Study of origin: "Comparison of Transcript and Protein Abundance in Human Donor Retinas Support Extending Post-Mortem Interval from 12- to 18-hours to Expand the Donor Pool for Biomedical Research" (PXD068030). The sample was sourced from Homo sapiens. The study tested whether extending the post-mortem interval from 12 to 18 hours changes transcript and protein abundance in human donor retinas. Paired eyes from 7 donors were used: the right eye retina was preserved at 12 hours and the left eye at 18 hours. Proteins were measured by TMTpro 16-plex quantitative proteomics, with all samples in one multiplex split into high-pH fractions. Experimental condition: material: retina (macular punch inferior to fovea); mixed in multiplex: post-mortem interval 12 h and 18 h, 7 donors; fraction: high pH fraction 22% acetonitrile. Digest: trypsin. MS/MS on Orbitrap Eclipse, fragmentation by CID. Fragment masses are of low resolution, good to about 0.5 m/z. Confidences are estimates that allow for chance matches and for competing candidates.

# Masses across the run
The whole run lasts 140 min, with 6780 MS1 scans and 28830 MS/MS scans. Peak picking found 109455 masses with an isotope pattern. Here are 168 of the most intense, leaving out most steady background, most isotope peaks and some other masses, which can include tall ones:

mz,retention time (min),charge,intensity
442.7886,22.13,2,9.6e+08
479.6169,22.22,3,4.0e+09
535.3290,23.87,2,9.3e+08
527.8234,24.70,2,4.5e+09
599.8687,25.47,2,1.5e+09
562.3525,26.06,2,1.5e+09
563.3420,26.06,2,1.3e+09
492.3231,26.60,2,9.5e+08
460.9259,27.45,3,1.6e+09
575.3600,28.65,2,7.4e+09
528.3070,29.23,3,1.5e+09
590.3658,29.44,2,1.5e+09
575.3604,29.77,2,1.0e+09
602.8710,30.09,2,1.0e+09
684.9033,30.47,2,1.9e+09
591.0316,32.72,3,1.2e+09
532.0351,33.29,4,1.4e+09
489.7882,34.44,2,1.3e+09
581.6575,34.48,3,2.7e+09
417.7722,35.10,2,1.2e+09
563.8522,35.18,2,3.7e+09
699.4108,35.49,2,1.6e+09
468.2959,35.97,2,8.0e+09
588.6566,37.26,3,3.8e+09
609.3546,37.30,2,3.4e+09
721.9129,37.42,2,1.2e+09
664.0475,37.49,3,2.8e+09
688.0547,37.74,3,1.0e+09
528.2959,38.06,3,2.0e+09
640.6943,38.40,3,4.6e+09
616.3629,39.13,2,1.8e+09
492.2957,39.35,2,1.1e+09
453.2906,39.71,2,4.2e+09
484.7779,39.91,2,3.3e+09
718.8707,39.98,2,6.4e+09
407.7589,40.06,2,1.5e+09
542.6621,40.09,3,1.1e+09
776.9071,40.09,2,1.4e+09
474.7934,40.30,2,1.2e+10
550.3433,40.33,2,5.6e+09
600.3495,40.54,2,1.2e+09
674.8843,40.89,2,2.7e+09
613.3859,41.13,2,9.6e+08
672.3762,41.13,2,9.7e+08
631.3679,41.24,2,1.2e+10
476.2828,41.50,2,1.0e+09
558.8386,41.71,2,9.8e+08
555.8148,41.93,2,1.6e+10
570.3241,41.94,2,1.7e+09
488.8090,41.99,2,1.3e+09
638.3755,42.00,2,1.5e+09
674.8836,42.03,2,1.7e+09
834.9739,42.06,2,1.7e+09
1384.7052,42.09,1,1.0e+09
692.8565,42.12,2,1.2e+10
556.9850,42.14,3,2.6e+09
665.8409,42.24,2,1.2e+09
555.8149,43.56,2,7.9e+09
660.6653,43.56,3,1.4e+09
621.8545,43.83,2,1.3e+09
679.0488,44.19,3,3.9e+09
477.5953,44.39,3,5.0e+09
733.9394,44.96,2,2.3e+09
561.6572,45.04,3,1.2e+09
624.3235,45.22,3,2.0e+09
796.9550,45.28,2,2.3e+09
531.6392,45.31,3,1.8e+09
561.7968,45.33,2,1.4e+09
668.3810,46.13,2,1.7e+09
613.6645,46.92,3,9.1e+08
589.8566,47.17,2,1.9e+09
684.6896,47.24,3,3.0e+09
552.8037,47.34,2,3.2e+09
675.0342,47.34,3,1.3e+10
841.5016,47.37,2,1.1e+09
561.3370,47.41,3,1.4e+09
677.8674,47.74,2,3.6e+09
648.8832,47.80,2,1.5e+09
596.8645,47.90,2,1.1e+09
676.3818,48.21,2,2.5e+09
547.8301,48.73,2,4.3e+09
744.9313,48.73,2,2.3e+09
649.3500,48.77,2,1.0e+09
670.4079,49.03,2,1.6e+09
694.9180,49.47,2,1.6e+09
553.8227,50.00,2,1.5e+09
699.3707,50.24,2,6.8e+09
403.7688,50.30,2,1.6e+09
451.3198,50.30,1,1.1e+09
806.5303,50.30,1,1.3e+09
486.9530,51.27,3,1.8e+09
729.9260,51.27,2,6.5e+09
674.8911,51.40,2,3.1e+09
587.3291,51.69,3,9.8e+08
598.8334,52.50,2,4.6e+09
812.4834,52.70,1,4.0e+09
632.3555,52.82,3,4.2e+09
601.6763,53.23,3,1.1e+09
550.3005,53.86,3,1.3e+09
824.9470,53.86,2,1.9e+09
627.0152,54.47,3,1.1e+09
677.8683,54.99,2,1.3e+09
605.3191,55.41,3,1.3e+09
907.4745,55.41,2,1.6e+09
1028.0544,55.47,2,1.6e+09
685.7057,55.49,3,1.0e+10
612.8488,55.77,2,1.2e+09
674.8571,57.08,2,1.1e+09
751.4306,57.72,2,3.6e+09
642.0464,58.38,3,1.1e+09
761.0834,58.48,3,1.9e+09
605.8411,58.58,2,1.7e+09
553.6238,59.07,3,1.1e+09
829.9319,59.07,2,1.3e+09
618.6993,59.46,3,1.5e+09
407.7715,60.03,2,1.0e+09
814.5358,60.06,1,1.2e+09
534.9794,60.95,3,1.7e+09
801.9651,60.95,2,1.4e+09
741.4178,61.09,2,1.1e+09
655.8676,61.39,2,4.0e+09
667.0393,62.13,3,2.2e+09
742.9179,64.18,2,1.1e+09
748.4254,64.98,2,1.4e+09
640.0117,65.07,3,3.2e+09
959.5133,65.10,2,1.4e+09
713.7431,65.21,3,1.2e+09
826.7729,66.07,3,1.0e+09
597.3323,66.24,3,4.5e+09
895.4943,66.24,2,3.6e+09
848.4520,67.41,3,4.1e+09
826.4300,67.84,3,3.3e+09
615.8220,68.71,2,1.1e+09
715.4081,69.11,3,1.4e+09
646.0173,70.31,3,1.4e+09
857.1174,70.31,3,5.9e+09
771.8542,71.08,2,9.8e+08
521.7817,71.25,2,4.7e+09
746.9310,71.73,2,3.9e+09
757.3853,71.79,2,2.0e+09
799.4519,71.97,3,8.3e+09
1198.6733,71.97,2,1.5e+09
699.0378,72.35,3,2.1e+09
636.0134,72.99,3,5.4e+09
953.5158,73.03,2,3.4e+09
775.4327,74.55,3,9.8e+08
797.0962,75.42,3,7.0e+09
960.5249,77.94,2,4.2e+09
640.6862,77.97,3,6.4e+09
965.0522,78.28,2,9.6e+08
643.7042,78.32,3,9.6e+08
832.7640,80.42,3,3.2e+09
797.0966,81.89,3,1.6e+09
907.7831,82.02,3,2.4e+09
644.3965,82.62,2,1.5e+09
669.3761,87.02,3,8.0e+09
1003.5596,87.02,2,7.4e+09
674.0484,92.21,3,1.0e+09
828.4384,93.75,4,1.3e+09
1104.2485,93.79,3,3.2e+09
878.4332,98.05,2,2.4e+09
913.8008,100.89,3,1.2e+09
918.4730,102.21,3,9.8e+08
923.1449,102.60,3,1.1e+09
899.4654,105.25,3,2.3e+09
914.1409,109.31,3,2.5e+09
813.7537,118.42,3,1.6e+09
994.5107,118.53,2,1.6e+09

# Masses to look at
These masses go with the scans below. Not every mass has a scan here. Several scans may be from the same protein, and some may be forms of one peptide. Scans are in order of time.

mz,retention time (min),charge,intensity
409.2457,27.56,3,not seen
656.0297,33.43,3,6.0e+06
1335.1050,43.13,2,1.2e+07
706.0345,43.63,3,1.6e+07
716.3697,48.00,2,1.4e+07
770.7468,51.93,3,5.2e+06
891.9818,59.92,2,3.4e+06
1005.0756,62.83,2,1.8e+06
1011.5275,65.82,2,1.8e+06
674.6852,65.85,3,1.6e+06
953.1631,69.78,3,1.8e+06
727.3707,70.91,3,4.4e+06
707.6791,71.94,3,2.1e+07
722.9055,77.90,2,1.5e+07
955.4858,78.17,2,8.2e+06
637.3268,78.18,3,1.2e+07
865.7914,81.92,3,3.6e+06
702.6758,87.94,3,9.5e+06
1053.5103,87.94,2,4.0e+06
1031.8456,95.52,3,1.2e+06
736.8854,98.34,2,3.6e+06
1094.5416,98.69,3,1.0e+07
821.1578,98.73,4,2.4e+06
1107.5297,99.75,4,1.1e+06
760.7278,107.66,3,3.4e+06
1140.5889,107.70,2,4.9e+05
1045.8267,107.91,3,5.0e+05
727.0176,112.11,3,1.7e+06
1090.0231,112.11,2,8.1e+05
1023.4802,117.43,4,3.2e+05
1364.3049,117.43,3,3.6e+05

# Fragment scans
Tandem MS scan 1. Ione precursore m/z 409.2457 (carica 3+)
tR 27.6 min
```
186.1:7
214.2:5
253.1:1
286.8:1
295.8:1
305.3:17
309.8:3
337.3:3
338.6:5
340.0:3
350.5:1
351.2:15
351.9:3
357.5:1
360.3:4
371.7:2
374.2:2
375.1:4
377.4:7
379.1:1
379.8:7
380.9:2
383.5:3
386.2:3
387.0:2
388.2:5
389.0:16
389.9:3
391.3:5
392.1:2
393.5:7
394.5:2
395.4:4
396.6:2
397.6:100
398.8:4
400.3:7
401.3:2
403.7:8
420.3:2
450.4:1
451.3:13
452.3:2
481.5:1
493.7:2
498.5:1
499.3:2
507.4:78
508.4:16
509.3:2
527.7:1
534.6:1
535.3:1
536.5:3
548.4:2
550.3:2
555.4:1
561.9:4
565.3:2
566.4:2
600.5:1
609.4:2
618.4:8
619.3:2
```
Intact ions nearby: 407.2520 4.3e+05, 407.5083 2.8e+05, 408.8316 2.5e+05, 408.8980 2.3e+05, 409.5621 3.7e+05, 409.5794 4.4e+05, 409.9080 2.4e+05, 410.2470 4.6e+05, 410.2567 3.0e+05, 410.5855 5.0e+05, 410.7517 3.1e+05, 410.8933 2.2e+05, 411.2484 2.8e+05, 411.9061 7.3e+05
Marked peaks: 451.3 -> y3 +IYR | 609.4 -> y5 +TG | 305.3 -> y5²⁺ | 403.7 -> precursor-H2O³⁺ | 452.3 -> y3 M+1
Interpretation: [+304.2071]-VNVTGIYR 65% or [+304.2071]-MGAPGGK[+304.2071] 15% or none of these 20%
Another sequence also explains some of the peaks.

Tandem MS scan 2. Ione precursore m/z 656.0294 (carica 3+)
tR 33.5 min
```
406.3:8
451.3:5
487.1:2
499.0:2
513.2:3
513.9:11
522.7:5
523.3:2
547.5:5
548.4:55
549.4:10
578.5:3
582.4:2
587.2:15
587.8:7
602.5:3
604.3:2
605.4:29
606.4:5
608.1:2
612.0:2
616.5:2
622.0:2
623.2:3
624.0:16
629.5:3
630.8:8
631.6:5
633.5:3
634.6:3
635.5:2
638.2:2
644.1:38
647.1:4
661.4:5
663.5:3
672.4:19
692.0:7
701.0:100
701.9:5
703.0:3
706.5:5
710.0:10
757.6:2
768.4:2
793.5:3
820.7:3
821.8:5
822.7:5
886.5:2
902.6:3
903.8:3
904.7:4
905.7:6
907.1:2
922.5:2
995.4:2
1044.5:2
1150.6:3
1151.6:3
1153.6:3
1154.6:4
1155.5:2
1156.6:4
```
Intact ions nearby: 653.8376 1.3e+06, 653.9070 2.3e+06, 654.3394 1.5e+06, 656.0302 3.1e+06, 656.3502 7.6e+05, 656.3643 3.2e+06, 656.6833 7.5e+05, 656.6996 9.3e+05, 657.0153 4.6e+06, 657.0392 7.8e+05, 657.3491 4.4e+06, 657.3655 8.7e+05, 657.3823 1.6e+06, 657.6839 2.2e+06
Marked peaks: 451.3 -> y1 +K[+304.2071] | 548.4 -> y2 +P | 605.4 -> y3 +G | 706.5 -> y4 +T | 793.5 -> y5 +S | 922.5 -> y6 +E | 406.3 -> b1 +[+304.2071]-T | 661.4 -> b4 +PSA | 886.5 -> b6 +PQ | 1044.5 -> b8 +SA | 587.2 -> b9²⁺ +E | 630.8 -> b10²⁺ +S | 710.0 -> b12²⁺ +TG | 513.9 -> b8-H2O²⁺ | 672.4 -> b11-H2O²⁺ | 701.0 -> b12-H2O²⁺ | 549.4 -> y2 M+1 | 606.4 -> y3 M+1
Interpretation: [+304.2071]-TPSAPQSAESTGPK[+304.2071] 99%

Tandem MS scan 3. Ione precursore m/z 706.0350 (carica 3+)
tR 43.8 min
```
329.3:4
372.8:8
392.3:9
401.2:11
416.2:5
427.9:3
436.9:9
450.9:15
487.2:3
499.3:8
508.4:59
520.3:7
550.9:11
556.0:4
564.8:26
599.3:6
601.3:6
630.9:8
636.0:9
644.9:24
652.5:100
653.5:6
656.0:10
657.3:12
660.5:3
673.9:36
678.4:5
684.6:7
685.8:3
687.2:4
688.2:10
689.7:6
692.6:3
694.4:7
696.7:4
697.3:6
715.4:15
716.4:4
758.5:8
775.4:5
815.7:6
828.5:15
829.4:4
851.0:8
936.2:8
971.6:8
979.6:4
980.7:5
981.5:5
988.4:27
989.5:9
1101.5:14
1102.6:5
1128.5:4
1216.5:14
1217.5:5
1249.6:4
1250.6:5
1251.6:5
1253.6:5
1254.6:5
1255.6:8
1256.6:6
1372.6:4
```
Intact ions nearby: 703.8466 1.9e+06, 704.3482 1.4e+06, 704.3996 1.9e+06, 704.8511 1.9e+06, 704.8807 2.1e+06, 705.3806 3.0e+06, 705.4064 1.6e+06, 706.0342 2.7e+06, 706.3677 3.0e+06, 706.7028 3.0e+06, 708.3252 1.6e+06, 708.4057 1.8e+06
Marked peaks: 416.2 -> y4 | 487.2 -> y5 +A | 601.3 -> y6 +N | 715.4 -> y7 +N | 828.5 -> y8 +I | 988.4 -> y9 +C[+57.0215] | 1101.5 -> y10 +I | 1216.5 -> y11 +D | 1372.6 -> y13 +GV | 520.3 -> b2 +[+304.2071]-SQ | 657.3 -> b3 +H | 329.3 -> b3²⁺ | 372.8 -> b4²⁺ +S | 401.2 -> b5²⁺ +G | 450.9 -> b6²⁺ +V | 508.4 -> b7²⁺ +D | 1128.5 -> b8 +I | 564.8 -> b8²⁺ | 644.9 -> b9²⁺ +C[+57.0215] | 758.5 -> b11²⁺ +IN | 851.0 -> b13²⁺ +NA | 936.2 -> b15²⁺ +GL | 971.6 -> b16²⁺ +A | 697.3 -> y7-H2O | 636.0 -> b9-H2O²⁺ | 392.3 -> b1 or b5-H2O²⁺ | 829.4 -> y8 M+1 | 989.5 -> y9 M+1 | 1102.6 -> y10 M+1 | 1217.5 -> y11 M+1
Interpretation: [+304.2071]-SQHSGVDIC[+57.0215]INNAGLAR 99%

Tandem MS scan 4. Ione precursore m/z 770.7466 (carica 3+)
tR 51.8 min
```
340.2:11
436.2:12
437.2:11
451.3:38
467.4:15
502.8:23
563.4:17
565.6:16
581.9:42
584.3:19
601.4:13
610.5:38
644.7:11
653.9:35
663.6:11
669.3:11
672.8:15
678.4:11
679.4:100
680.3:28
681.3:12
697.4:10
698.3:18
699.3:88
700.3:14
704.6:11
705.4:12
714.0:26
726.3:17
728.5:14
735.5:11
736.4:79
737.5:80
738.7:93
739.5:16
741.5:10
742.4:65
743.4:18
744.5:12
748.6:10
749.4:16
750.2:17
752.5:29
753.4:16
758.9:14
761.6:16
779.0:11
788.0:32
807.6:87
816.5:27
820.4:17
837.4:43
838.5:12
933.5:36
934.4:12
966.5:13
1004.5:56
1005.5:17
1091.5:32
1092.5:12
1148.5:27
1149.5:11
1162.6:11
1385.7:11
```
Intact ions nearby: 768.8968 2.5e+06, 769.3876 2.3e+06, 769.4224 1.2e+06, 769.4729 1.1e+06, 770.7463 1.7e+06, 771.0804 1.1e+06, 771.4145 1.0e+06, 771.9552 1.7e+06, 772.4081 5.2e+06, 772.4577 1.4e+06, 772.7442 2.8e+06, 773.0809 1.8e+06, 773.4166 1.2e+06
Marked peaks: 451.3 -> y1 +K[+304.2071] | 679.4 -> y3 +PM | 340.2 -> y3²⁺ | 736.4 -> y4 +G | 837.4 -> y5 +T | 966.5 -> y6 +E | 1162.6 -> y8 +PV | 581.9 -> y8²⁺ | 610.5 -> y9²⁺ +G | 653.9 -> y10²⁺ +S | 749.4 -> b5 | 820.4 -> b6 +A | 933.5 -> b7 +L | 1004.5 -> b8 +A | 1091.5 -> b9 +S | 1148.5 -> b10 +G | 672.8 -> b12²⁺ +PV | 737.5 -> b13²⁺ +E | 788.0 -> b14²⁺ +T | 816.5 -> b15²⁺ +G | 601.4 -> y9-H2O²⁺ | 728.5 -> b13-H2O²⁺ | 779.0 -> b14-H2O²⁺ | 807.6 -> b15-H2O²⁺ | 680.3 -> y3 M+1 | 838.5 -> y5 M+1 | 934.4 -> b7 M+1 | 1005.5 -> b8 M+1 | 1092.5 -> b9 M+1 | 1149.5 -> b10 M+1
Interpretation: [+304.2071]-SGQGDALASGPVETGPMK[+304.2071] 99%

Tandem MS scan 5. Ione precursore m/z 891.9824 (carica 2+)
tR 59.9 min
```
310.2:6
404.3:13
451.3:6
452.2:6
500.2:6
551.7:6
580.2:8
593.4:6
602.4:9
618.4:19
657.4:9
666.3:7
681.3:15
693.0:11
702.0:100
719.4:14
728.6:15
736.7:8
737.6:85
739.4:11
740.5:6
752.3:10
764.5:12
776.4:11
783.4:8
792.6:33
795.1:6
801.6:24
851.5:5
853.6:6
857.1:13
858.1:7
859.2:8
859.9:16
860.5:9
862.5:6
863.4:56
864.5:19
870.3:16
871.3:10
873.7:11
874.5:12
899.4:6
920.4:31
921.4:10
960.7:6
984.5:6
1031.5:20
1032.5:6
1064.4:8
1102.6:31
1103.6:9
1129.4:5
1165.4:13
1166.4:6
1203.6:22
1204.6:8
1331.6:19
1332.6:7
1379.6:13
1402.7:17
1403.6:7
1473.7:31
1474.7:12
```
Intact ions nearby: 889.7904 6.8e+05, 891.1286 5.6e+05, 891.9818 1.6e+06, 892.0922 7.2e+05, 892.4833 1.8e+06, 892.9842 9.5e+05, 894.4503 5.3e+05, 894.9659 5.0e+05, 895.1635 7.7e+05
Marked peaks: 310.2 -> y2 +QY | 580.2 -> y5 +QAA | 681.3 -> y6 +T | 752.3 -> y7 +A | 920.4 -> y9 +PA | 1064.4 -> y11 +GS | 1165.4 -> y12 +T | 1379.6 -> y14 +TI | 404.3 -> b1 +[+304.2071]-V | 618.4 -> b3 +TI | 719.4 -> b4 +T | 776.4 -> b5 +G | 863.4 -> b6 +S | 960.7 -> b7 +P | 1031.5 -> b8 +A | 1102.6 -> b9 +A | 1203.6 -> b10 +T | 1331.6 -> b11 +Q | 1402.7 -> b12 +A | 1473.7 -> b13 +A | 864.5 -> b6 M+1 | 921.4 -> y9 M+1 | 1032.5 -> b8 M+1 | 1103.6 -> b9 M+1 | 1166.4 -> y12 M+1 | 1204.6 -> b10 M+1 | 1332.6 -> b11 M+1 | 1403.6 -> b12 M+1 | 1474.7 -> b13 M+1
Interpretation: [+304.2071]-VTITGSPAATQAAQY 99%

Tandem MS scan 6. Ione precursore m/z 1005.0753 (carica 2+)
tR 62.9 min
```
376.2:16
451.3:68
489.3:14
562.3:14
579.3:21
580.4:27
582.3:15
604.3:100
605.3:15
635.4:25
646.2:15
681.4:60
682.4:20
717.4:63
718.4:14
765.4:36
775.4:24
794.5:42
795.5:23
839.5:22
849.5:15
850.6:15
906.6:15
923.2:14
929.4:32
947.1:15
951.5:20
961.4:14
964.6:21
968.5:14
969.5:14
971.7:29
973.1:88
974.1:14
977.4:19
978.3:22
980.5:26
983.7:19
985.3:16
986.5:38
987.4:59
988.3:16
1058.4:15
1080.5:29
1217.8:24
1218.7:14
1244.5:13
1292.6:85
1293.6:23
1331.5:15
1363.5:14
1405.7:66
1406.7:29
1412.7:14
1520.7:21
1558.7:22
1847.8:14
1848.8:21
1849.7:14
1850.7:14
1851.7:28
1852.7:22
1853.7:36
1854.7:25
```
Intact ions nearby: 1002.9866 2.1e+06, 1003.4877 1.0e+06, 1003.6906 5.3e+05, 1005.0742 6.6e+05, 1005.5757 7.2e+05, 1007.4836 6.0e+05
Marked peaks: 451.3 -> y1 +K[+304.2071] | 579.3 -> y2 +Q | 765.4 -> y4 +SV | 951.5 -> y6 +SV | 1080.5 -> y7 +E | 1292.6 -> y9 +PD | 1405.7 -> y10 +L | 1520.7 -> y11 +D | 376.2 -> b1 +[+304.2071]-A | 489.3 -> b2 +I | 604.3 -> b3 +D | 717.4 -> b4 +L | 929.4 -> b6 +PD | 1058.4 -> b7 +E | 1244.5 -> b9 +SV | 1331.5 -> b10 +S | 1558.7 -> b12 +VQ | 562.3 -> y2-NH3 | 1412.7 -> b11-H2O | 605.3 -> b3 M+1 | 718.4 -> b4 M+1 | 1293.6 -> y9 M+1 | 1406.7 -> y10 M+1
Interpretation: [+304.2071]-AIDLPDESVSVQK[+304.2071] 99%

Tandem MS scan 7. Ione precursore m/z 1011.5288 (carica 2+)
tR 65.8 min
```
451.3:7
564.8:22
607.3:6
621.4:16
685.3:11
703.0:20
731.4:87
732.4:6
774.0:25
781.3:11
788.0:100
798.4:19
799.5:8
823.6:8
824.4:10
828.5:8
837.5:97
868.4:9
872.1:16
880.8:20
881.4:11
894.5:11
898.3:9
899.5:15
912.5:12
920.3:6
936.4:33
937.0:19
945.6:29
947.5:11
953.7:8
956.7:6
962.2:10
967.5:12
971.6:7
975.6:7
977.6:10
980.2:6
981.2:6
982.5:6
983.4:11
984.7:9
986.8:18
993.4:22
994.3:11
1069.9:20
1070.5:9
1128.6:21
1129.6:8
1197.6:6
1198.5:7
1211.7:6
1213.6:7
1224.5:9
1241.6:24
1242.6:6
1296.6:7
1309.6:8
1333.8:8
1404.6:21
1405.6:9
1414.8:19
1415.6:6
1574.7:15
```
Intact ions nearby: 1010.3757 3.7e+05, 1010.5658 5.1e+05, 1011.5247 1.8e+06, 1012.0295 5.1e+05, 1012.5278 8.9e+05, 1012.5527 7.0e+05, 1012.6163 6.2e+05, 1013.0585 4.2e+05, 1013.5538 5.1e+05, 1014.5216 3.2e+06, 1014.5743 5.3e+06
Marked peaks: 781.3 -> y7 | 894.5 -> y8 +I | 1224.5 -> y12 | 685.3 -> b4 | 798.4 -> b5 +I | 899.5 -> b6 +T | 956.7 -> b7 +G | 1128.6 -> b9 +GD | 564.8 -> b9²⁺ | 1241.6 -> b10 +I | 621.4 -> b10²⁺ | 1404.6 -> b11 +Y | 703.0 -> b11²⁺ | 731.4 -> b12²⁺ +G | 1574.7 -> b13 +I | 788.0 -> b13²⁺ | 837.5 -> b14²⁺ +V | 945.6 -> b16²⁺ +SE | 881.4 -> b6-H2O | 936.4 -> b16-H2O²⁺ | 1213.6 -> a10 | 799.5 -> b5 M+1 | 1129.6 -> b9 M+1 | 1242.6 -> b10 M+1 | 1405.6 -> b11 M+1
Interpretation: [+304.2071]-VGSHITGGDIYGIVSEN 99%

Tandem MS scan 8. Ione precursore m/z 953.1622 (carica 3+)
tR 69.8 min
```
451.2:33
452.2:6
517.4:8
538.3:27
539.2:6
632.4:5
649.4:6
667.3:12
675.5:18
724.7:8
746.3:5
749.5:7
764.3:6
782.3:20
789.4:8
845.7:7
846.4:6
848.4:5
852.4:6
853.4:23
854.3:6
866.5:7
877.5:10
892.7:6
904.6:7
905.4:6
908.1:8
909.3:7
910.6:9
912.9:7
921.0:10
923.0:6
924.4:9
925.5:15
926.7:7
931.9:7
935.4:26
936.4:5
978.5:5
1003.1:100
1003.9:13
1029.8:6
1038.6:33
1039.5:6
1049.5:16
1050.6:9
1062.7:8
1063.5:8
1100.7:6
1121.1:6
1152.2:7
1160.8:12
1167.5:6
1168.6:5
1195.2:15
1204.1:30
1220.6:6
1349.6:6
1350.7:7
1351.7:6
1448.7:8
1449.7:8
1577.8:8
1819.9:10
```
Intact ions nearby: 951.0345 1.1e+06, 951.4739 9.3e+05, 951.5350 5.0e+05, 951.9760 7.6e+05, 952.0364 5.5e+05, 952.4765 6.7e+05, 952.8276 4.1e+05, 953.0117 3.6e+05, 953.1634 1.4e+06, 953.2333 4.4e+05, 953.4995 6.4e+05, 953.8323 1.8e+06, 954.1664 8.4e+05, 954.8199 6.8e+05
Marked peaks: 451.2 -> y1 +K[+304.2071] | 538.3 -> y2 +S | 667.3 -> y3 +E | 782.3 -> y4 +D | 853.4 -> y5 +A | 924.4 -> y6 +A | 1167.5 -> y8 +EN | 517.4 -> b2 +[+304.2071]-LV | 749.5 -> b4 +TM | 877.5 -> b5 +Q | 978.5 -> b6 +T | 1049.5 -> b7 +A | 1349.6 -> b10 +GNE | 675.5 -> b10²⁺ | 1448.7 -> b11 +V | 724.7 -> b11²⁺ | 1577.8 -> b12 +E | 789.4 -> b12²⁺ | 1819.9 -> b14 +LE | 910.6 -> b14²⁺ | 1003.1 -> b16²⁺ +NA | 1160.8 -> b19²⁺ +ADE | 1204.1 -> b20²⁺ +S | 649.4 -> y3-H2O | 764.3 -> y4-H2O | 1195.2 -> b20-H2O²⁺ | 1038.6 -> b17²⁺ or y7 | 452.2 -> y1 M+1 | 539.2 -> y2 M+1 | 854.3 -> y5 M+1 | 1050.6 -> b7 M+1 | 1168.6 -> y8 M+1 | 1449.7 -> b11 M+1
Interpretation: [+304.2071]-LVTMQTAGNEVELENAADESK[+304.2071] 99%

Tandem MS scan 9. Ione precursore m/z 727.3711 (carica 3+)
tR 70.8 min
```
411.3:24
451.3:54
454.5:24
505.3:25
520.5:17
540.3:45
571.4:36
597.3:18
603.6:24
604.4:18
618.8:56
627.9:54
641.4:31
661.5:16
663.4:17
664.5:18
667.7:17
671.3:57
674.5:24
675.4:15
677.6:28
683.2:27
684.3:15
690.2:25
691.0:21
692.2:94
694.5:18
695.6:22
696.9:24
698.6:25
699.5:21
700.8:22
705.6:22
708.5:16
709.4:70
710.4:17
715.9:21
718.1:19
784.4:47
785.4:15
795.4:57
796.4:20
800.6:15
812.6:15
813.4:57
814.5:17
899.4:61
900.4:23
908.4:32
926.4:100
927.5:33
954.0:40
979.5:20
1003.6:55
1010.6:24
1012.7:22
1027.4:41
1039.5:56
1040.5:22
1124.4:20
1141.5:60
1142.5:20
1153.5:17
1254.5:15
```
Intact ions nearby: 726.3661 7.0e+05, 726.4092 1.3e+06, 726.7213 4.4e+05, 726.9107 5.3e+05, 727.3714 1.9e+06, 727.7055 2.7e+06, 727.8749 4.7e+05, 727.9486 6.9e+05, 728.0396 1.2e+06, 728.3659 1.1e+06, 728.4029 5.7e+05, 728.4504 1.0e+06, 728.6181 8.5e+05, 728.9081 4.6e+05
Marked peaks: 411.3 -> y3 +HVR | 540.3 -> y4 +E | 671.3 -> y5 +M | 784.4 -> y6 +L | 899.4 -> y7 +D | 1027.4 -> y8 +Q | 1141.5 -> y9 +N | 571.4 -> y9²⁺ | 1254.5 -> y10 +L | 627.9 -> y10²⁺ | 597.3 -> b2 +[+304.2071]-EY | 813.4 -> b4 +ES | 926.4 -> b5 +I | 1039.5 -> b6 +L | 1153.5 -> b7 +N | 641.4 -> b8²⁺ +Q | 954.0 -> b13²⁺ | 1003.6 -> b14²⁺ +V | 505.3 -> y8-H2O²⁺ | 795.4 -> b4-H2O | 908.4 -> b5-H2O | 796.4 -> b4-H2O M+1 | 814.5 -> b4 M+1 | 900.4 -> y7 M+1 | 927.5 -> b5 M+1 | 1040.5 -> b6 M+1 | 1142.5 -> y9 M+1
Interpretation: [+304.2071]-EYESILNQDLMEHVR 99%

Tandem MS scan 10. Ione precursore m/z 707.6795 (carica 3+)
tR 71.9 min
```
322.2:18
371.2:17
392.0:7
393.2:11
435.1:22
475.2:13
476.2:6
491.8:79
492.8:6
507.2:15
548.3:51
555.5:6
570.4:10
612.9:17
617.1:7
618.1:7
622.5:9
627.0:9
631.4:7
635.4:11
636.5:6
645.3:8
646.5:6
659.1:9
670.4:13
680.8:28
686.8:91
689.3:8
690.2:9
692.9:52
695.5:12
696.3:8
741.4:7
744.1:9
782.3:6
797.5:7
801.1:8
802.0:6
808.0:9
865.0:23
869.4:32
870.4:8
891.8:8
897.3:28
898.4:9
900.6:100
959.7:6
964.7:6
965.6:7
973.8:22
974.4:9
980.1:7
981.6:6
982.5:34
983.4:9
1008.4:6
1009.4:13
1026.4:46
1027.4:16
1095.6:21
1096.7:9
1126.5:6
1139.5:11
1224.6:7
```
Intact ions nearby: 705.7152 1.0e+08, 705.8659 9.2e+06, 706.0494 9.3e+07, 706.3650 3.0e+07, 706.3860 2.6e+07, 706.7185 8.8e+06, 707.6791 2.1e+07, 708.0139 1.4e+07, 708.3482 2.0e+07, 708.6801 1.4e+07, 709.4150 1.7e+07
Marked peaks: 322.2 -> y2 +FR | 393.2 -> y3 +A | 635.4 -> y5 +QN | 782.3 -> y6 +M[+15.9949] | 897.3 -> y7 +D | 1026.4 -> y8 +E | 1139.5 -> y9 +L | 570.4 -> y9²⁺ | 627.0 -> y10²⁺ +L | 670.4 -> b3 +[+304.2071]-SDY | 741.4 -> b4 +A | 371.2 -> b4²⁺ | 869.4 -> b5 +Q | 982.5 -> b6 +L | 491.8 -> b6²⁺ | 1095.6 -> b7 +L | 548.3 -> b7²⁺ | 1224.6 -> b8 +E | 612.9 -> b8²⁺ | 744.1 -> b10²⁺ +DM[+15.9949] | 865.0 -> b12²⁺ +QN | 900.6 -> b13²⁺ +A | 974.4 -> b14²⁺ +F | 1008.4 -> y8-H2O | 1009.4 -> y8-NH3 | 507.2 -> y4 or b2 | 808.0 -> y13²⁺ or b11²⁺ | 870.4 -> b5 M+1 | 898.4 -> y7 M+1 | 983.4 -> b6 M+1 | 1027.4 -> y8 M+1 | 1096.7 -> b7 M+1
Interpretation: [+304.2071]-SDYAQLLEDM[+15.9949]QNAFR 99%

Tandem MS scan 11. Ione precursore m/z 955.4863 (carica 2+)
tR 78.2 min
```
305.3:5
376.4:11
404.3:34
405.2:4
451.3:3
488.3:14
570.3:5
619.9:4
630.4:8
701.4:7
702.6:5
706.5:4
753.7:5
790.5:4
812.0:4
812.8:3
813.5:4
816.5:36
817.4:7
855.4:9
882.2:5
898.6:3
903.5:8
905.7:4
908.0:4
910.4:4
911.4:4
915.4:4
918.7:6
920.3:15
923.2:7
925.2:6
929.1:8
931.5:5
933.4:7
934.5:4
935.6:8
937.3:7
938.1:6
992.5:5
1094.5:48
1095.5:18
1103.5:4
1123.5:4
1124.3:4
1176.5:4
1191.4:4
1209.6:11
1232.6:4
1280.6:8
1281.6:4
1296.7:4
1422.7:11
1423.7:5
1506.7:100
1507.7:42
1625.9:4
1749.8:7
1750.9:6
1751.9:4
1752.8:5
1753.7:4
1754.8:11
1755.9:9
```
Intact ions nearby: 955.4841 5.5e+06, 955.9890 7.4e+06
Marked peaks: 488.3 -> y4 | 920.3 -> y7 +WMD | 1094.5 -> y9 +SS | 1209.6 -> y10 +N[+0.9840] | 1280.6 -> y11 +A | 1506.7 -> y13 +PE | 404.3 -> b1 +[+304.2071]-V | 630.4 -> b3 +PE | 701.4 -> b4 +A | 816.5 -> b5 +N[+0.9840] | 903.5 -> b6 +S | 1176.5 -> b8 +SW | 1422.7 -> b10 +MD | 376.4 -> a1 | 405.2 -> b1 M+1 | 817.4 -> b5 M+1 | 1095.5 -> y9 M+1 | 1281.6 -> y11 M+1 | 1423.7 -> b10 M+1 | 1507.7 -> y13 M+1
Interpretation: [+304.2071]-VPEAN[+0.9840]SSWMDTVIR 99%

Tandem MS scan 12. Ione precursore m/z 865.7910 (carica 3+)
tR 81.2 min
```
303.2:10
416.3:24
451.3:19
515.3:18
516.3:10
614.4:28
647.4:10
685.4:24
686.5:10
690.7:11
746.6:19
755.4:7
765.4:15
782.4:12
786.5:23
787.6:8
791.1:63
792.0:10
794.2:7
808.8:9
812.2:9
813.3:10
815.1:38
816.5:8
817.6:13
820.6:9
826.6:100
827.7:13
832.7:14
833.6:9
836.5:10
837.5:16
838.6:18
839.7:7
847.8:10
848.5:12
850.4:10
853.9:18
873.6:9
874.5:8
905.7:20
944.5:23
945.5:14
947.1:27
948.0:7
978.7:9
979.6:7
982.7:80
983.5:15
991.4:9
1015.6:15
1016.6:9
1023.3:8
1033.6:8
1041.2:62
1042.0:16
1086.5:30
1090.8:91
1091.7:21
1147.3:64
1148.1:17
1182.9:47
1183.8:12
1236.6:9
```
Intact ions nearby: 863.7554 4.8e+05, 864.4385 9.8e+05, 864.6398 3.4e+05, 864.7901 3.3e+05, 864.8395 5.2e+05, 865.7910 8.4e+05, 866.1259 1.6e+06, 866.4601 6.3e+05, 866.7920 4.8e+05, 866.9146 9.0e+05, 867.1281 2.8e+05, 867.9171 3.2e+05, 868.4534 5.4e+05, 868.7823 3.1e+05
Marked peaks: 303.2 -> y3 +AGR | 416.3 -> y4 +I | 515.3 -> y5 +V | 614.4 -> y6 +V | 685.4 -> y7 +A | 786.5 -> y8 +T | 873.6 -> y9 +S | 944.5 -> y10 +A | 1015.6 -> y11 +A | 1086.5 -> y12 +A | 765.4 -> b4 | 1236.6 -> b8 | 755.4 -> b11²⁺ +GSE | 791.1 -> b12²⁺ +A | 826.6 -> b13²⁺ +A | 905.7 -> b15²⁺ +AS | 1041.2 -> b18²⁺ +TAV | 1090.8 -> b19²⁺ +V | 1147.3 -> b20²⁺ +I | 1182.9 -> b21²⁺ +A | 746.6 -> b11-H2O²⁺ | 817.6 -> b13-H2O²⁺ | 947.1 -> b16-H2O²⁺ | 982.7 -> b17-H2O²⁺ | 836.5 -> a5 | 686.5 -> y7 M+1 | 787.6 -> y8 M+1 | 945.5 -> y10 M+1 | 1016.6 -> y11 M+1
Interpretation: [+304.2071]-AFLEVNEEGSEAAASTAVVIAGR 99%

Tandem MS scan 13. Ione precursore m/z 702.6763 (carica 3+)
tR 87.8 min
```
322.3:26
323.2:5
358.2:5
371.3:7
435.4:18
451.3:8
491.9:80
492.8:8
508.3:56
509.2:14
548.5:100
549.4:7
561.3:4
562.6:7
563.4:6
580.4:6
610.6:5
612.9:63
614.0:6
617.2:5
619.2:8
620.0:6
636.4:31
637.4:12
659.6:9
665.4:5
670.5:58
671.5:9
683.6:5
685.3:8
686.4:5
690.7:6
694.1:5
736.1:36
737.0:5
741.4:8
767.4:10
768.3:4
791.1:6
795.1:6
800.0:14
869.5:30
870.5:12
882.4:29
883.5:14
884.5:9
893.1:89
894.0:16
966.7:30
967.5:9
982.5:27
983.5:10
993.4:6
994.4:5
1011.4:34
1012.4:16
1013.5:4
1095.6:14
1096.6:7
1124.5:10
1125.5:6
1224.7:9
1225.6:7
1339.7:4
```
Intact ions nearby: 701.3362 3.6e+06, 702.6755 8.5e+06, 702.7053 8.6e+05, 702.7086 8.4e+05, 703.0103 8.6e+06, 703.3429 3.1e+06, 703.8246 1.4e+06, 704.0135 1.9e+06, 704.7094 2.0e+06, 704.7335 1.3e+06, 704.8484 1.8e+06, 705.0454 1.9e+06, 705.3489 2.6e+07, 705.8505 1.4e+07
Against scan 10, this peptide measures about 15.01 Da lighter. Recurring here: scan 10's b5, b6, b6²⁺, b7, b7²⁺, b8, b8²⁺ and y2. Moved by the same mass, divided by the ion's charge: that scan's b10²⁺ to 736.1, b13²⁺ to 893.1, b14²⁺ to 966.7, y6 to 767.4, y7 to 882.4.
Marked peaks: 322.3 -> y2 +FR | 508.3 -> y4 +N[+0.9840]A | 636.4 -> y5 +Q | 767.4 -> y6 +M | 882.4 -> y7 +D | 1011.4 -> y8 +E | 1124.5 -> y9 +L | 562.6 -> y9²⁺ | 683.6 -> y11²⁺ +QL | 741.4 -> b4 | 869.5 -> b5 +Q | 435.4 -> b5²⁺ | 982.5 -> b6 +L | 491.9 -> b6²⁺ | 1095.6 -> b7 +L | 548.5 -> b7²⁺ | 1224.7 -> b8 +E | 612.9 -> b8²⁺ | 1339.7 -> b9 +D | 670.5 -> b9²⁺ | 736.1 -> b10²⁺ +M | 800.0 -> b11²⁺ +Q | 893.1 -> b13²⁺ +N[+0.9840]A | 966.7 -> b14²⁺ +F | 993.4 -> y8-H2O | 619.2 -> y10²⁺ or y5-NH3 | 509.2 -> y4 M+1 | 637.4 -> y5 M+1 | 768.3 -> y6 M+1 | 870.5 -> b5 M+1 | 883.5 -> y7 M+1 | 983.5 -> b6 M+1 | 1012.4 -> y8 M+1 | 1096.6 -> b7 M+1 | 1125.5 -> y9 M+1 | 1225.6 -> b8 M+1
Interpretation: [+304.2071]-SDYAQLLEDMQN[+0.9840]AFR 85% or none of these 15%

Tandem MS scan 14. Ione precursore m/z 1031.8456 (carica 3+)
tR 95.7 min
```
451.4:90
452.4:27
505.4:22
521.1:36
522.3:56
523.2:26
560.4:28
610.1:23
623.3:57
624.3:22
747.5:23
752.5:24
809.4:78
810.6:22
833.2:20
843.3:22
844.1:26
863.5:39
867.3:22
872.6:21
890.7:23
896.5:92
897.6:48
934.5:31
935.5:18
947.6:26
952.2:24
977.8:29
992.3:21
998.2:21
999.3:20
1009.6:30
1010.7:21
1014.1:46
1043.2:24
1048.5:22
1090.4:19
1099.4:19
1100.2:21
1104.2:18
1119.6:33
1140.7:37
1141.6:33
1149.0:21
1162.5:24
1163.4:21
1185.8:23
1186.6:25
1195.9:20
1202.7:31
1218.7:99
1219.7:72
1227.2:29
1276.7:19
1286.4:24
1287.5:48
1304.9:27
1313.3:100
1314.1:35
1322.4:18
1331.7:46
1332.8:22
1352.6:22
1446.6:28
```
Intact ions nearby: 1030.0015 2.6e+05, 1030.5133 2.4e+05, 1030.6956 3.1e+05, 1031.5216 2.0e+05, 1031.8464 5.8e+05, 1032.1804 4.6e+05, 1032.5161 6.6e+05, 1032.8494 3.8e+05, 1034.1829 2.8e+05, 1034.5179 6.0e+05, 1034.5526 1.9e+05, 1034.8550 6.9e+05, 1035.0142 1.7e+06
Marked peaks: 451.4 -> y1 +K[+304.2071] | 522.3 -> y2 +A | 623.3 -> y3 +T | 752.5 -> y4 +E | 809.4 -> y5 +G | 896.5 -> y6 +S | 1009.6 -> y7 +L | 1140.7 -> y8 +M | 863.5 -> b6 | 934.5 -> b7 +A | 1048.5 -> b8 +N | 1119.6 -> b9 +A | 1218.7 -> b10 +V | 1331.7 -> b11 +L | 1446.6 -> b12 +D | 1043.2 -> b18²⁺ | 1099.4 -> b19²⁺ +L | 1322.4 -> b24²⁺ | 1227.2 -> b22-H2O²⁺ | 1313.3 -> b24-H2O²⁺ | 452.4 -> y1 M+1 | 523.2 -> y2 M+1 | 624.3 -> y3 M+1 | 810.6 -> y5 M+1 | 897.6 -> y6 M+1 | 935.5 -> b7 M+1 | 1010.7 -> y7 M+1 | 1141.6 -> y8 M+1 | 1219.7 -> b10 M+1 | 1332.8 -> b11 M+1
Interpretation: [+304.2071]-AEGSDVANAVLDGADC[+47.9847]IMLSGETAK[+304.2071] 80% or none of these 20%

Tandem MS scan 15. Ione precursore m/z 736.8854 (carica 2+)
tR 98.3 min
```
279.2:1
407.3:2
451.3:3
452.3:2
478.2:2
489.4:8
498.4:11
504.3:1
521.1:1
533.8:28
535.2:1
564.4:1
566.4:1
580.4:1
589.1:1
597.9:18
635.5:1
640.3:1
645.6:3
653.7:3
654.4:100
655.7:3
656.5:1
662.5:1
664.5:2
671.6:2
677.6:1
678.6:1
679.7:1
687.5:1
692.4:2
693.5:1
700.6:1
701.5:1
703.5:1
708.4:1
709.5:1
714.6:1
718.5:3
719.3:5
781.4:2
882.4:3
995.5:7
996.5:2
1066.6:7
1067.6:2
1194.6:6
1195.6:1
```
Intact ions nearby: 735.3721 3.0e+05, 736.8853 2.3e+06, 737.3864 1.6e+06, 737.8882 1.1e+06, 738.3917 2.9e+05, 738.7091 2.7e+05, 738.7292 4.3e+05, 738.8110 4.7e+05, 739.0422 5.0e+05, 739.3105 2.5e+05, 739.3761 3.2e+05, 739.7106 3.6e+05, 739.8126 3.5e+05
Marked peaks: 279.2 -> y2 +LF | 407.3 -> y3 +Q | 478.2 -> y4 +A | 692.4 -> y6 +TL | 781.4 -> b4 | 882.4 -> b5 +T | 995.5 -> b6 +L | 1066.6 -> b7 +A | 1194.6 -> b8 +Q | 693.5 -> y6 M+1 | 996.5 -> b6 M+1 | 1067.6 -> b7 M+1 | 1195.6 -> b8 M+1
Interpretation: [+304.2071]-SEEMTLAQLF 90%

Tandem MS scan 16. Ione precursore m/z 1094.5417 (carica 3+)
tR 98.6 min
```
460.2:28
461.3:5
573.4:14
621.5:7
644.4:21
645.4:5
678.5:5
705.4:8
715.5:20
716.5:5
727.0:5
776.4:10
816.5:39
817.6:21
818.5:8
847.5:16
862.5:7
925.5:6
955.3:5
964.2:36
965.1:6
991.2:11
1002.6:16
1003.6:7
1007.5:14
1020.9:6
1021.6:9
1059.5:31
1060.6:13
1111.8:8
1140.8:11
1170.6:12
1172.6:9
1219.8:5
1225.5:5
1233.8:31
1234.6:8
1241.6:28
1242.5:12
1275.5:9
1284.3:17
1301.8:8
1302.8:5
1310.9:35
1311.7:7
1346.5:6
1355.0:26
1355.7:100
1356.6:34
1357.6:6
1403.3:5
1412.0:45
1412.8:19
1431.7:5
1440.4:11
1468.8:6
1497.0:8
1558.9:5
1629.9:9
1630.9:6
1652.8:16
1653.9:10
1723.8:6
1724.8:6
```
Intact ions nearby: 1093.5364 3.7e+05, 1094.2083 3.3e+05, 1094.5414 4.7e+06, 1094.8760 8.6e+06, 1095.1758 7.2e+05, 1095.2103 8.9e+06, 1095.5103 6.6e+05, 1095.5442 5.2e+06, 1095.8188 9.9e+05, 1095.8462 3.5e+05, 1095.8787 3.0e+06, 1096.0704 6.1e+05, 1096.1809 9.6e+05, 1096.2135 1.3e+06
Marked peaks: 460.2 -> y4 | 573.4 -> y5 +L | 644.4 -> y6 +A | 715.5 -> y7 +A | 816.5 -> y8 +T | 1002.6 -> y9 +W | 1059.5 -> y10 +G | 1172.6 -> y11 +L | 1301.8 -> y12 +E | 1558.9 -> y14 +QE | 1629.9 -> y15 +A | 964.2 -> y18²⁺ +PSL | 1020.9 -> y19²⁺ +N | 705.4 -> b4 | 776.4 -> b5 +A | 847.5 -> b6 +A | 1007.5 -> b7 +C[+57.0215] | 1170.6 -> b8 +Y | 1241.6 -> b9 +A | 1355.7 -> b10 +N | 1652.8 -> b13 +PSL | 1723.8 -> b14 +A | 862.5 -> b14²⁺ | 991.2 -> b16²⁺ +QE | 1140.8 -> b19²⁺ +ELG | 1233.8 -> b20²⁺ +W | 1284.3 -> b21²⁺ +T | 1355.0 -> b23²⁺ +AA | 1412.0 -> b24²⁺ +L | 1440.4 -> b25²⁺ +G | 1497.0 -> b26²⁺ +L | 1310.9 -> b22-H2O²⁺ | 461.3 -> y4 M+1 | 645.4 -> y6 M+1 | 716.5 -> y7 M+1 | 817.6 -> y8 M+1 | 1003.6 -> y9 M+1 | 1060.6 -> y10 M+1 | 1242.5 -> b9 M+1 | 1302.8 -> y12 M+1 | 1356.6 -> b10 M+1 | 1630.9 -> y15 M+1 | 1653.9 -> b13 M+1 | 1724.8 -> b14 M+1
Interpretation: [+304.2071]-EGDVAAC[+57.0215]YANPSLAQEELGWTAALGLDR 99%

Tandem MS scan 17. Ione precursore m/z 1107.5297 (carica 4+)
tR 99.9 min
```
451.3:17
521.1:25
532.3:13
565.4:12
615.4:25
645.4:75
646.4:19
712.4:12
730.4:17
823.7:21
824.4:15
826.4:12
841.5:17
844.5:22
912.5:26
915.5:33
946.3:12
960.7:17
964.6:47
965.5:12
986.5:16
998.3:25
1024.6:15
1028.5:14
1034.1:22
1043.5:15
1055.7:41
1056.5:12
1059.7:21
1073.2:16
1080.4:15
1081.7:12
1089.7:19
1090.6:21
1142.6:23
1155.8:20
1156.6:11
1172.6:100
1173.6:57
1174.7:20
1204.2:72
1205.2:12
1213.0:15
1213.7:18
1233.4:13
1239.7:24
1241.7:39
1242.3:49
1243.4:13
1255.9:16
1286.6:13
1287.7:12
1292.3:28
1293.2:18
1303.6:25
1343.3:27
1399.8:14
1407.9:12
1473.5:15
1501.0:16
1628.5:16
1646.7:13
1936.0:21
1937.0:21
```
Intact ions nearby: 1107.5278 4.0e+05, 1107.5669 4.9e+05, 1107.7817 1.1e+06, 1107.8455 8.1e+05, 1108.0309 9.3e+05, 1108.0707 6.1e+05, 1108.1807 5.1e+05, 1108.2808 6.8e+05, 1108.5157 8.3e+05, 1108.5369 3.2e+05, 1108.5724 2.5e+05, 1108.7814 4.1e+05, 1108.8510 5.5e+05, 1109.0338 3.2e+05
Marked peaks: 451.3 -> y1 +K[+304.2071] | 565.4 -> y2 +N | 712.4 -> y3 +M[+15.9949] | 841.5 -> y4 +E | 912.5 -> y5 +A | 1173.6 -> y7 +NF | 1286.6 -> y8 +L | 1399.8 -> y9 +L | 823.7 -> y11²⁺ +FV | 998.3 -> y14²⁺ +SM[+15.9949]D | 1055.7 -> y15²⁺ +D | 1155.8 -> y17²⁺ +IS | 1213.0 -> y18²⁺ +D | 1241.7 -> y19²⁺ +G | 1292.3 -> y20²⁺ +T | 1628.5 -> y26²⁺ | 532.3 -> b2 +[+304.2071]-NI | 645.4 -> b3 +L | 986.5 -> b6 +PDE | 1043.5 -> b7 +G | 1172.6 -> b8 +E | 824.4 -> y4-NH3 | 1204.2 -> y18-H2O²⁺ | 1059.7 -> b17²⁺ or y6 | 646.4 -> b3 M+1 | 1174.7 -> y7 M+1 | 1287.7 -> y8 M+1
Interpretation: [+304.2071]-NILPDEGEPTDEETTGDISDSM[+15.9949]DFVLLNFAEM[+15.9949]NK[+304.2071] 99%

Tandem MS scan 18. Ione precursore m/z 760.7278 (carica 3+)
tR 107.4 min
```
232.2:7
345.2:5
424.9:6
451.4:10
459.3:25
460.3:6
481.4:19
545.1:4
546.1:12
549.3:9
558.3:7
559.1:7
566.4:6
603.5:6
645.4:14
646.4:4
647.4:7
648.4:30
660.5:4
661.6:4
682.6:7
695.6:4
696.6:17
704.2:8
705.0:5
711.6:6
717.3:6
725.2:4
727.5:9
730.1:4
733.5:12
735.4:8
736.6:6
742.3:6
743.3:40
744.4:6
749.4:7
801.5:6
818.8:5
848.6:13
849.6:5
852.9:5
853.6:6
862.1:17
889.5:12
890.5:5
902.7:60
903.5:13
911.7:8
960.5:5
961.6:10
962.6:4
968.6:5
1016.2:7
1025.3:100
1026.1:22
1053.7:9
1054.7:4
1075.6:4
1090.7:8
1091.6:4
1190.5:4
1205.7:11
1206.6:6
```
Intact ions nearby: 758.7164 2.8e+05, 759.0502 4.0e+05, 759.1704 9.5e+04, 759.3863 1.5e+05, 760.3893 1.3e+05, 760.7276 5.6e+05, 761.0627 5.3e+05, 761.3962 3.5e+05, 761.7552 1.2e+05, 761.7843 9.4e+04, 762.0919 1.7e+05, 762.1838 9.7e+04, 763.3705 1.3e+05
Marked peaks: 232.2 -> y2 +GR | 345.2 -> y3 +I | 459.3 -> y4 +N | 558.3 -> y5 +V | 645.4 -> y6 +S | 889.5 -> y8 +ED | 1075.6 -> y9 +W | 1190.5 -> y10 +D | 660.5 -> y11²⁺ +E | 735.4 -> b4 | 848.6 -> b5 +I | 961.6 -> b6 +L | 481.4 -> b6²⁺ | 1090.7 -> b7 +E | 546.1 -> b7²⁺ | 1205.7 -> b8 +D | 603.5 -> b8²⁺ | 696.6 -> b9²⁺ +W | 862.1 -> b12²⁺ +EDS | 911.7 -> b13²⁺ +V | 968.6 -> b14²⁺ +N | 1025.3 -> b15²⁺ +I | 1053.7 -> b16²⁺ +G | 902.7 -> b13-H2O²⁺ | 460.3 -> y4 M+1 | 646.4 -> y6 M+1 | 849.6 -> b5 M+1 | 890.5 -> y8 M+1 | 962.6 -> b6 M+1 | 1091.6 -> b7 M+1 | 1206.6 -> b8 M+1
Interpretation: [+304.2071]-TVTEILEDWEDSVNIGR 99%

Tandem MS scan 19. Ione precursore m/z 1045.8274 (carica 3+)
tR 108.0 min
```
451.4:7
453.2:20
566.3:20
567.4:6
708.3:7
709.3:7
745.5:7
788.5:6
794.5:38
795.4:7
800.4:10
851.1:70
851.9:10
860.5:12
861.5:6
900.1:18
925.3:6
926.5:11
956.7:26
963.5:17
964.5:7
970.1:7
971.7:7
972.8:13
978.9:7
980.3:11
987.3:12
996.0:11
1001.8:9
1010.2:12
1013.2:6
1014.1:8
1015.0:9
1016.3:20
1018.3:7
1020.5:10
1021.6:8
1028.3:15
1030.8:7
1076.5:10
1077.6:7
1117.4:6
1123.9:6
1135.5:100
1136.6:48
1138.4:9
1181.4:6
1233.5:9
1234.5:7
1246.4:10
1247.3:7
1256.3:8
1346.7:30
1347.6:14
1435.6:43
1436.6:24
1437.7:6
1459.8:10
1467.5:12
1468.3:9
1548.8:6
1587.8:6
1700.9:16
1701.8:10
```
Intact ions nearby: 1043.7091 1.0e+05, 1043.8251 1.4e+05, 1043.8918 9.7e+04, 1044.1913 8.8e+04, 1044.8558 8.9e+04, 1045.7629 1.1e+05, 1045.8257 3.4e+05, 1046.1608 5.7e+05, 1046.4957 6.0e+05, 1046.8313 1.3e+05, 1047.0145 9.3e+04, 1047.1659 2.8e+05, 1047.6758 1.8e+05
Marked peaks: 745.5 -> y8 | 860.5 -> y9 +D | 1076.5 -> y11 +SE | 1435.6 -> y14 +PDF | 1548.8 -> y15 +L | 566.3 -> b2 +[+304.2071]-FN | 800.4 -> b4 +SF | 963.5 -> b5 +Y | 1020.5 -> b6 +G | 1135.5 -> b7 +D | 1587.8 -> b11 | 794.5 -> b11²⁺ | 1700.9 -> b12 +L | 851.1 -> b12²⁺ | 1030.8 -> b15²⁺ +PDF | 1138.4 -> b17²⁺ +SE | 1467.5 -> b24²⁺ | 709.3 -> y14-H2O²⁺ | 567.4 -> b2 M+1 | 861.5 -> y9 M+1 | 964.5 -> b5 M+1 | 1077.6 -> y11 M+1 | 1136.6 -> b7 M+1 | 1436.6 -> y14 M+1 | 1701.8 -> b12 M+1
Interpretation: [+304.2071]-FNSFYGDPPEELPDFSEDPTSSGLLA 90%

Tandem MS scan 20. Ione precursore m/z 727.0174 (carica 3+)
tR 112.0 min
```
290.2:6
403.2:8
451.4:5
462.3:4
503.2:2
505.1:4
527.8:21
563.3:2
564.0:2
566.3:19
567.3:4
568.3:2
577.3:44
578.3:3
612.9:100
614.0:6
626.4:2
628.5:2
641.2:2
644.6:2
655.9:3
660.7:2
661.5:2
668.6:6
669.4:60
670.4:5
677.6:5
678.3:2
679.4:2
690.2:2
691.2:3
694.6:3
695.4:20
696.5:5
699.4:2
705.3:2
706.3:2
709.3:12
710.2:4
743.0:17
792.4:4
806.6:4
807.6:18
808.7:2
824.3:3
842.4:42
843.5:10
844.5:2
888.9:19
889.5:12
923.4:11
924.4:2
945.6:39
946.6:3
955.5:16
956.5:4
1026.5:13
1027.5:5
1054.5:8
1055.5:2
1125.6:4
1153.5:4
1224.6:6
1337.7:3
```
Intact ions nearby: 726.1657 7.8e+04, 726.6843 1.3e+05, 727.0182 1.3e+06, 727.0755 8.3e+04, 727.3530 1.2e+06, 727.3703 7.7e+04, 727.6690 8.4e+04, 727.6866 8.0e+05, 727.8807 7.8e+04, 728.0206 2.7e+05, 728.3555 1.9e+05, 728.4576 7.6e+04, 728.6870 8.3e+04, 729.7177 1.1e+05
Marked peaks: 290.2 -> y2 +DR | 403.2 -> y3 +I | 566.3 -> y4 +Y | 695.4 -> y5 +E | 842.4 -> y6 +F | 955.5 -> y7 +I | 1026.5 -> y8 +A | 1125.6 -> y9 +V | 563.3 -> y9²⁺ | 694.6 -> y11²⁺ +MM | 792.4 -> b4 | 923.4 -> b5 +M | 1054.5 -> b6 +M | 527.8 -> b6²⁺ | 1153.5 -> b7 +V | 577.3 -> b7²⁺ | 1224.6 -> b8 +A | 612.9 -> b8²⁺ | 1337.7 -> b9 +I | 669.4 -> b9²⁺ | 743.0 -> b10²⁺ +F | 888.9 -> b12²⁺ +EY | 945.6 -> b13²⁺ +I | 824.3 -> y6-H2O | 807.6 -> b11²⁺ or y13-H2O²⁺ | 567.3 -> y4 M+1 | 696.5 -> y5 M+1 | 843.5 -> y6 M+1 | 924.4 -> b5 M+1 | 956.5 -> y7 M+1 | 1027.5 -> y8 M+1 | 1055.5 -> b6 M+1
Interpretation: [+304.2071]-NEDEMMVAIFEYIDR 99%

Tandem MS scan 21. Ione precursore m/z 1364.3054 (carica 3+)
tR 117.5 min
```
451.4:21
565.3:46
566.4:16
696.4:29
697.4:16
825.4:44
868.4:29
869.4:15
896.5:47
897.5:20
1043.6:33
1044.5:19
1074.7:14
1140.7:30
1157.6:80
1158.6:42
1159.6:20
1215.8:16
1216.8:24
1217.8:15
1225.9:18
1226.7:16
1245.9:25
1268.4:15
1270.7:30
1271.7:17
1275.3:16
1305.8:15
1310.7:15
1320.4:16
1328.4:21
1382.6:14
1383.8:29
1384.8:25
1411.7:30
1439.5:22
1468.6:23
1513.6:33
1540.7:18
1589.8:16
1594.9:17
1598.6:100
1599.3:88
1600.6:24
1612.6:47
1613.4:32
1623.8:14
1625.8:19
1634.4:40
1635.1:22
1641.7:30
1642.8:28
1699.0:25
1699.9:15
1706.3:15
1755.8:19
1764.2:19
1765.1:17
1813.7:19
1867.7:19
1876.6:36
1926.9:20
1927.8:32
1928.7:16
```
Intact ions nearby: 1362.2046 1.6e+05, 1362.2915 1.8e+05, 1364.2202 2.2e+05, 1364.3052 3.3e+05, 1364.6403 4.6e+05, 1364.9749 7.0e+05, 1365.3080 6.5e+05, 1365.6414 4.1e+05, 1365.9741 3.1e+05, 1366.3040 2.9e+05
Marked peaks: 451.4 -> y1 +K[+304.2071] | 565.3 -> y2 +N | 696.4 -> y3 +M | 825.4 -> y4 +E | 896.5 -> y5 +A | 1043.6 -> y6 +F | 1157.6 -> y7 +N | 1270.7 -> y8 +L | 1383.8 -> y9 +L | 1225.9 -> y19²⁺ | 1513.6 -> y24²⁺ | 1612.6 -> y26²⁺ +PT | 868.4 -> b8 | 1310.7 -> b12 | 1439.5 -> b13 +E | 1540.7 -> b14 +T | 1641.7 -> b15 +T | 1813.7 -> b17 +GD | 1926.9 -> b18 +I | 1598.6 -> b29²⁺ | 1764.2 -> b32²⁺ +AEM | 1216.8 -> y19-H2O²⁺ | 1623.8 -> b15-H2O | 566.4 -> y2 M+1 | 697.4 -> y3 M+1 | 869.4 -> b8 M+1 | 897.5 -> y5 M+1 | 1044.5 -> y6 M+1 | 1158.6 -> y7 M+1 | 1271.7 -> y8 M+1 | 1384.8 -> y9 M+1 | 1642.8 -> b15 M+1
Interpretation: NILPDEGEPTDEETTGDISDSMDFVLLNFAEMNK[+304.2071] 99%

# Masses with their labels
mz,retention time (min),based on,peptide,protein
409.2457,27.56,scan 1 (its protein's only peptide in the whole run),[+304.2071]-VNVTGIYR (uncertain),"MCM4, if the peptide is right (rests on one peptide)"
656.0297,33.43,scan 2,[+304.2071]-TPSAPQSAESTGPK[+304.2071],ANK3
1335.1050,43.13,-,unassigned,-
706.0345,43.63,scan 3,[+304.2071]-SQHSGVDIC[+57.0215]INNAGLAR,DHRS11
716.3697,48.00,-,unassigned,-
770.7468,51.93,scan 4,[+304.2071]-SGQGDALASGPVETGPMK[+304.2071],MTOR
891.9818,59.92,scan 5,[+304.2071]-VTITGSPAATQAAQY,NOVA2
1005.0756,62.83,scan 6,[+304.2071]-AIDLPDESVSVQK[+304.2071],ANK3
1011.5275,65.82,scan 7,[+304.2071]-VGSHITGGDIYGIVSEN,ATP6V1A
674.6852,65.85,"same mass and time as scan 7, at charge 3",[+304.2071]-VGSHITGGDIYGIVSEN,ATP6V1A
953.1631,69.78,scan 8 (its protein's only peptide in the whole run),[+304.2071]-LVTMQTAGNEVELENAADESK[+304.2071],ABCB1 (rests on one peptide)
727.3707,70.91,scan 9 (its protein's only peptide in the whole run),[+304.2071]-EYESILNQDLMEHVR,MCF2L (rests on one peptide)
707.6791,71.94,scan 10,[+304.2071]-SDYAQLLEDM[+15.9949]QNAFR,ATP6V1A
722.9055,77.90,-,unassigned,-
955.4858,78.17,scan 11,[+304.2071]-VPEAN[+0.9840]SSWMDTVIR,DLAT
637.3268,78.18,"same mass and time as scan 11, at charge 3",[+304.2071]-VPEAN[+0.9840]SSWMDTVIR,DLAT
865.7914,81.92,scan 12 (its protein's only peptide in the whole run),[+304.2071]-AFLEVNEEGSEAAASTAVVIAGR,SERPINC1 (rests on one peptide)
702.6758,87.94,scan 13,[+304.2071]-SDYAQLLEDMQN[+0.9840]AFR,ATP6V1A
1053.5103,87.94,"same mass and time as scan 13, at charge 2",[+304.2071]-SDYAQLLEDMQN[+0.9840]AFR,ATP6V1A
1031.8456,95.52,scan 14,[+304.2071]-AEGSDVANAVLDGADC[+47.9847]IMLSGETAK[+304.2071] (uncertain),"PKM, if the peptide is right"
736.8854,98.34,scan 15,[+304.2071]-SEEMTLAQLF,ATP6V0A1
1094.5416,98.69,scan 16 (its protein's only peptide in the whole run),[+304.2071]-EGDVAAC[+57.0215]YANPSLAQEELGWTAALGLDR,GALE (rests on one peptide)
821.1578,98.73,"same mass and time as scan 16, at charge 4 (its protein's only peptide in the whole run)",[+304.2071]-EGDVAAC[+57.0215]YANPSLAQEELGWTAALGLDR,GALE (rests on one peptide)
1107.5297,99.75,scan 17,[+304.2071]-NILPDEGEPTDEETTGDISDSM[+15.9949]DFVLLNFAEM[+15.9949]NK[+304.2071],VPS35
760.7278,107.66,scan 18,[+304.2071]-TVTEILEDWEDSVNIGR,NUDT4 (or a close relative)
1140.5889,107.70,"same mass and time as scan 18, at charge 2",[+304.2071]-TVTEILEDWEDSVNIGR,NUDT4 (or a close relative)
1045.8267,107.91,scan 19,[+304.2071]-FNSFYGDPPEELPDFSEDPTSSGLLA,CASK
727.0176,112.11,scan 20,[+304.2071]-NEDEMMVAIFEYIDR,XRN2
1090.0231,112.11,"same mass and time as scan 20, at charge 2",[+304.2071]-NEDEMMVAIFEYIDR,XRN2
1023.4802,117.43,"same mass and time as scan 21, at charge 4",NILPDEGEPTDEETTGDISDSMDFVLLNFAEMNK[+304.2071],VPS35
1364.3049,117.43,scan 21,NILPDEGEPTDEETTGDISDSMDFVLLNFAEMNK[+304.2071],VPS35

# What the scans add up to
- Scans 2 and 6: 2 peptides of Ankyrin-3 (ANK3, Q12955). These scans cover residues 2137-2150 and 2770-2782 of its 4377 residues.
- Scans 7, 10 and 13: 2 peptides of V-type proton ATPase catalytic subunit A (ATP6V1A, P38606). These scans cover residues 143-159 and 599-613 of its 617 residues.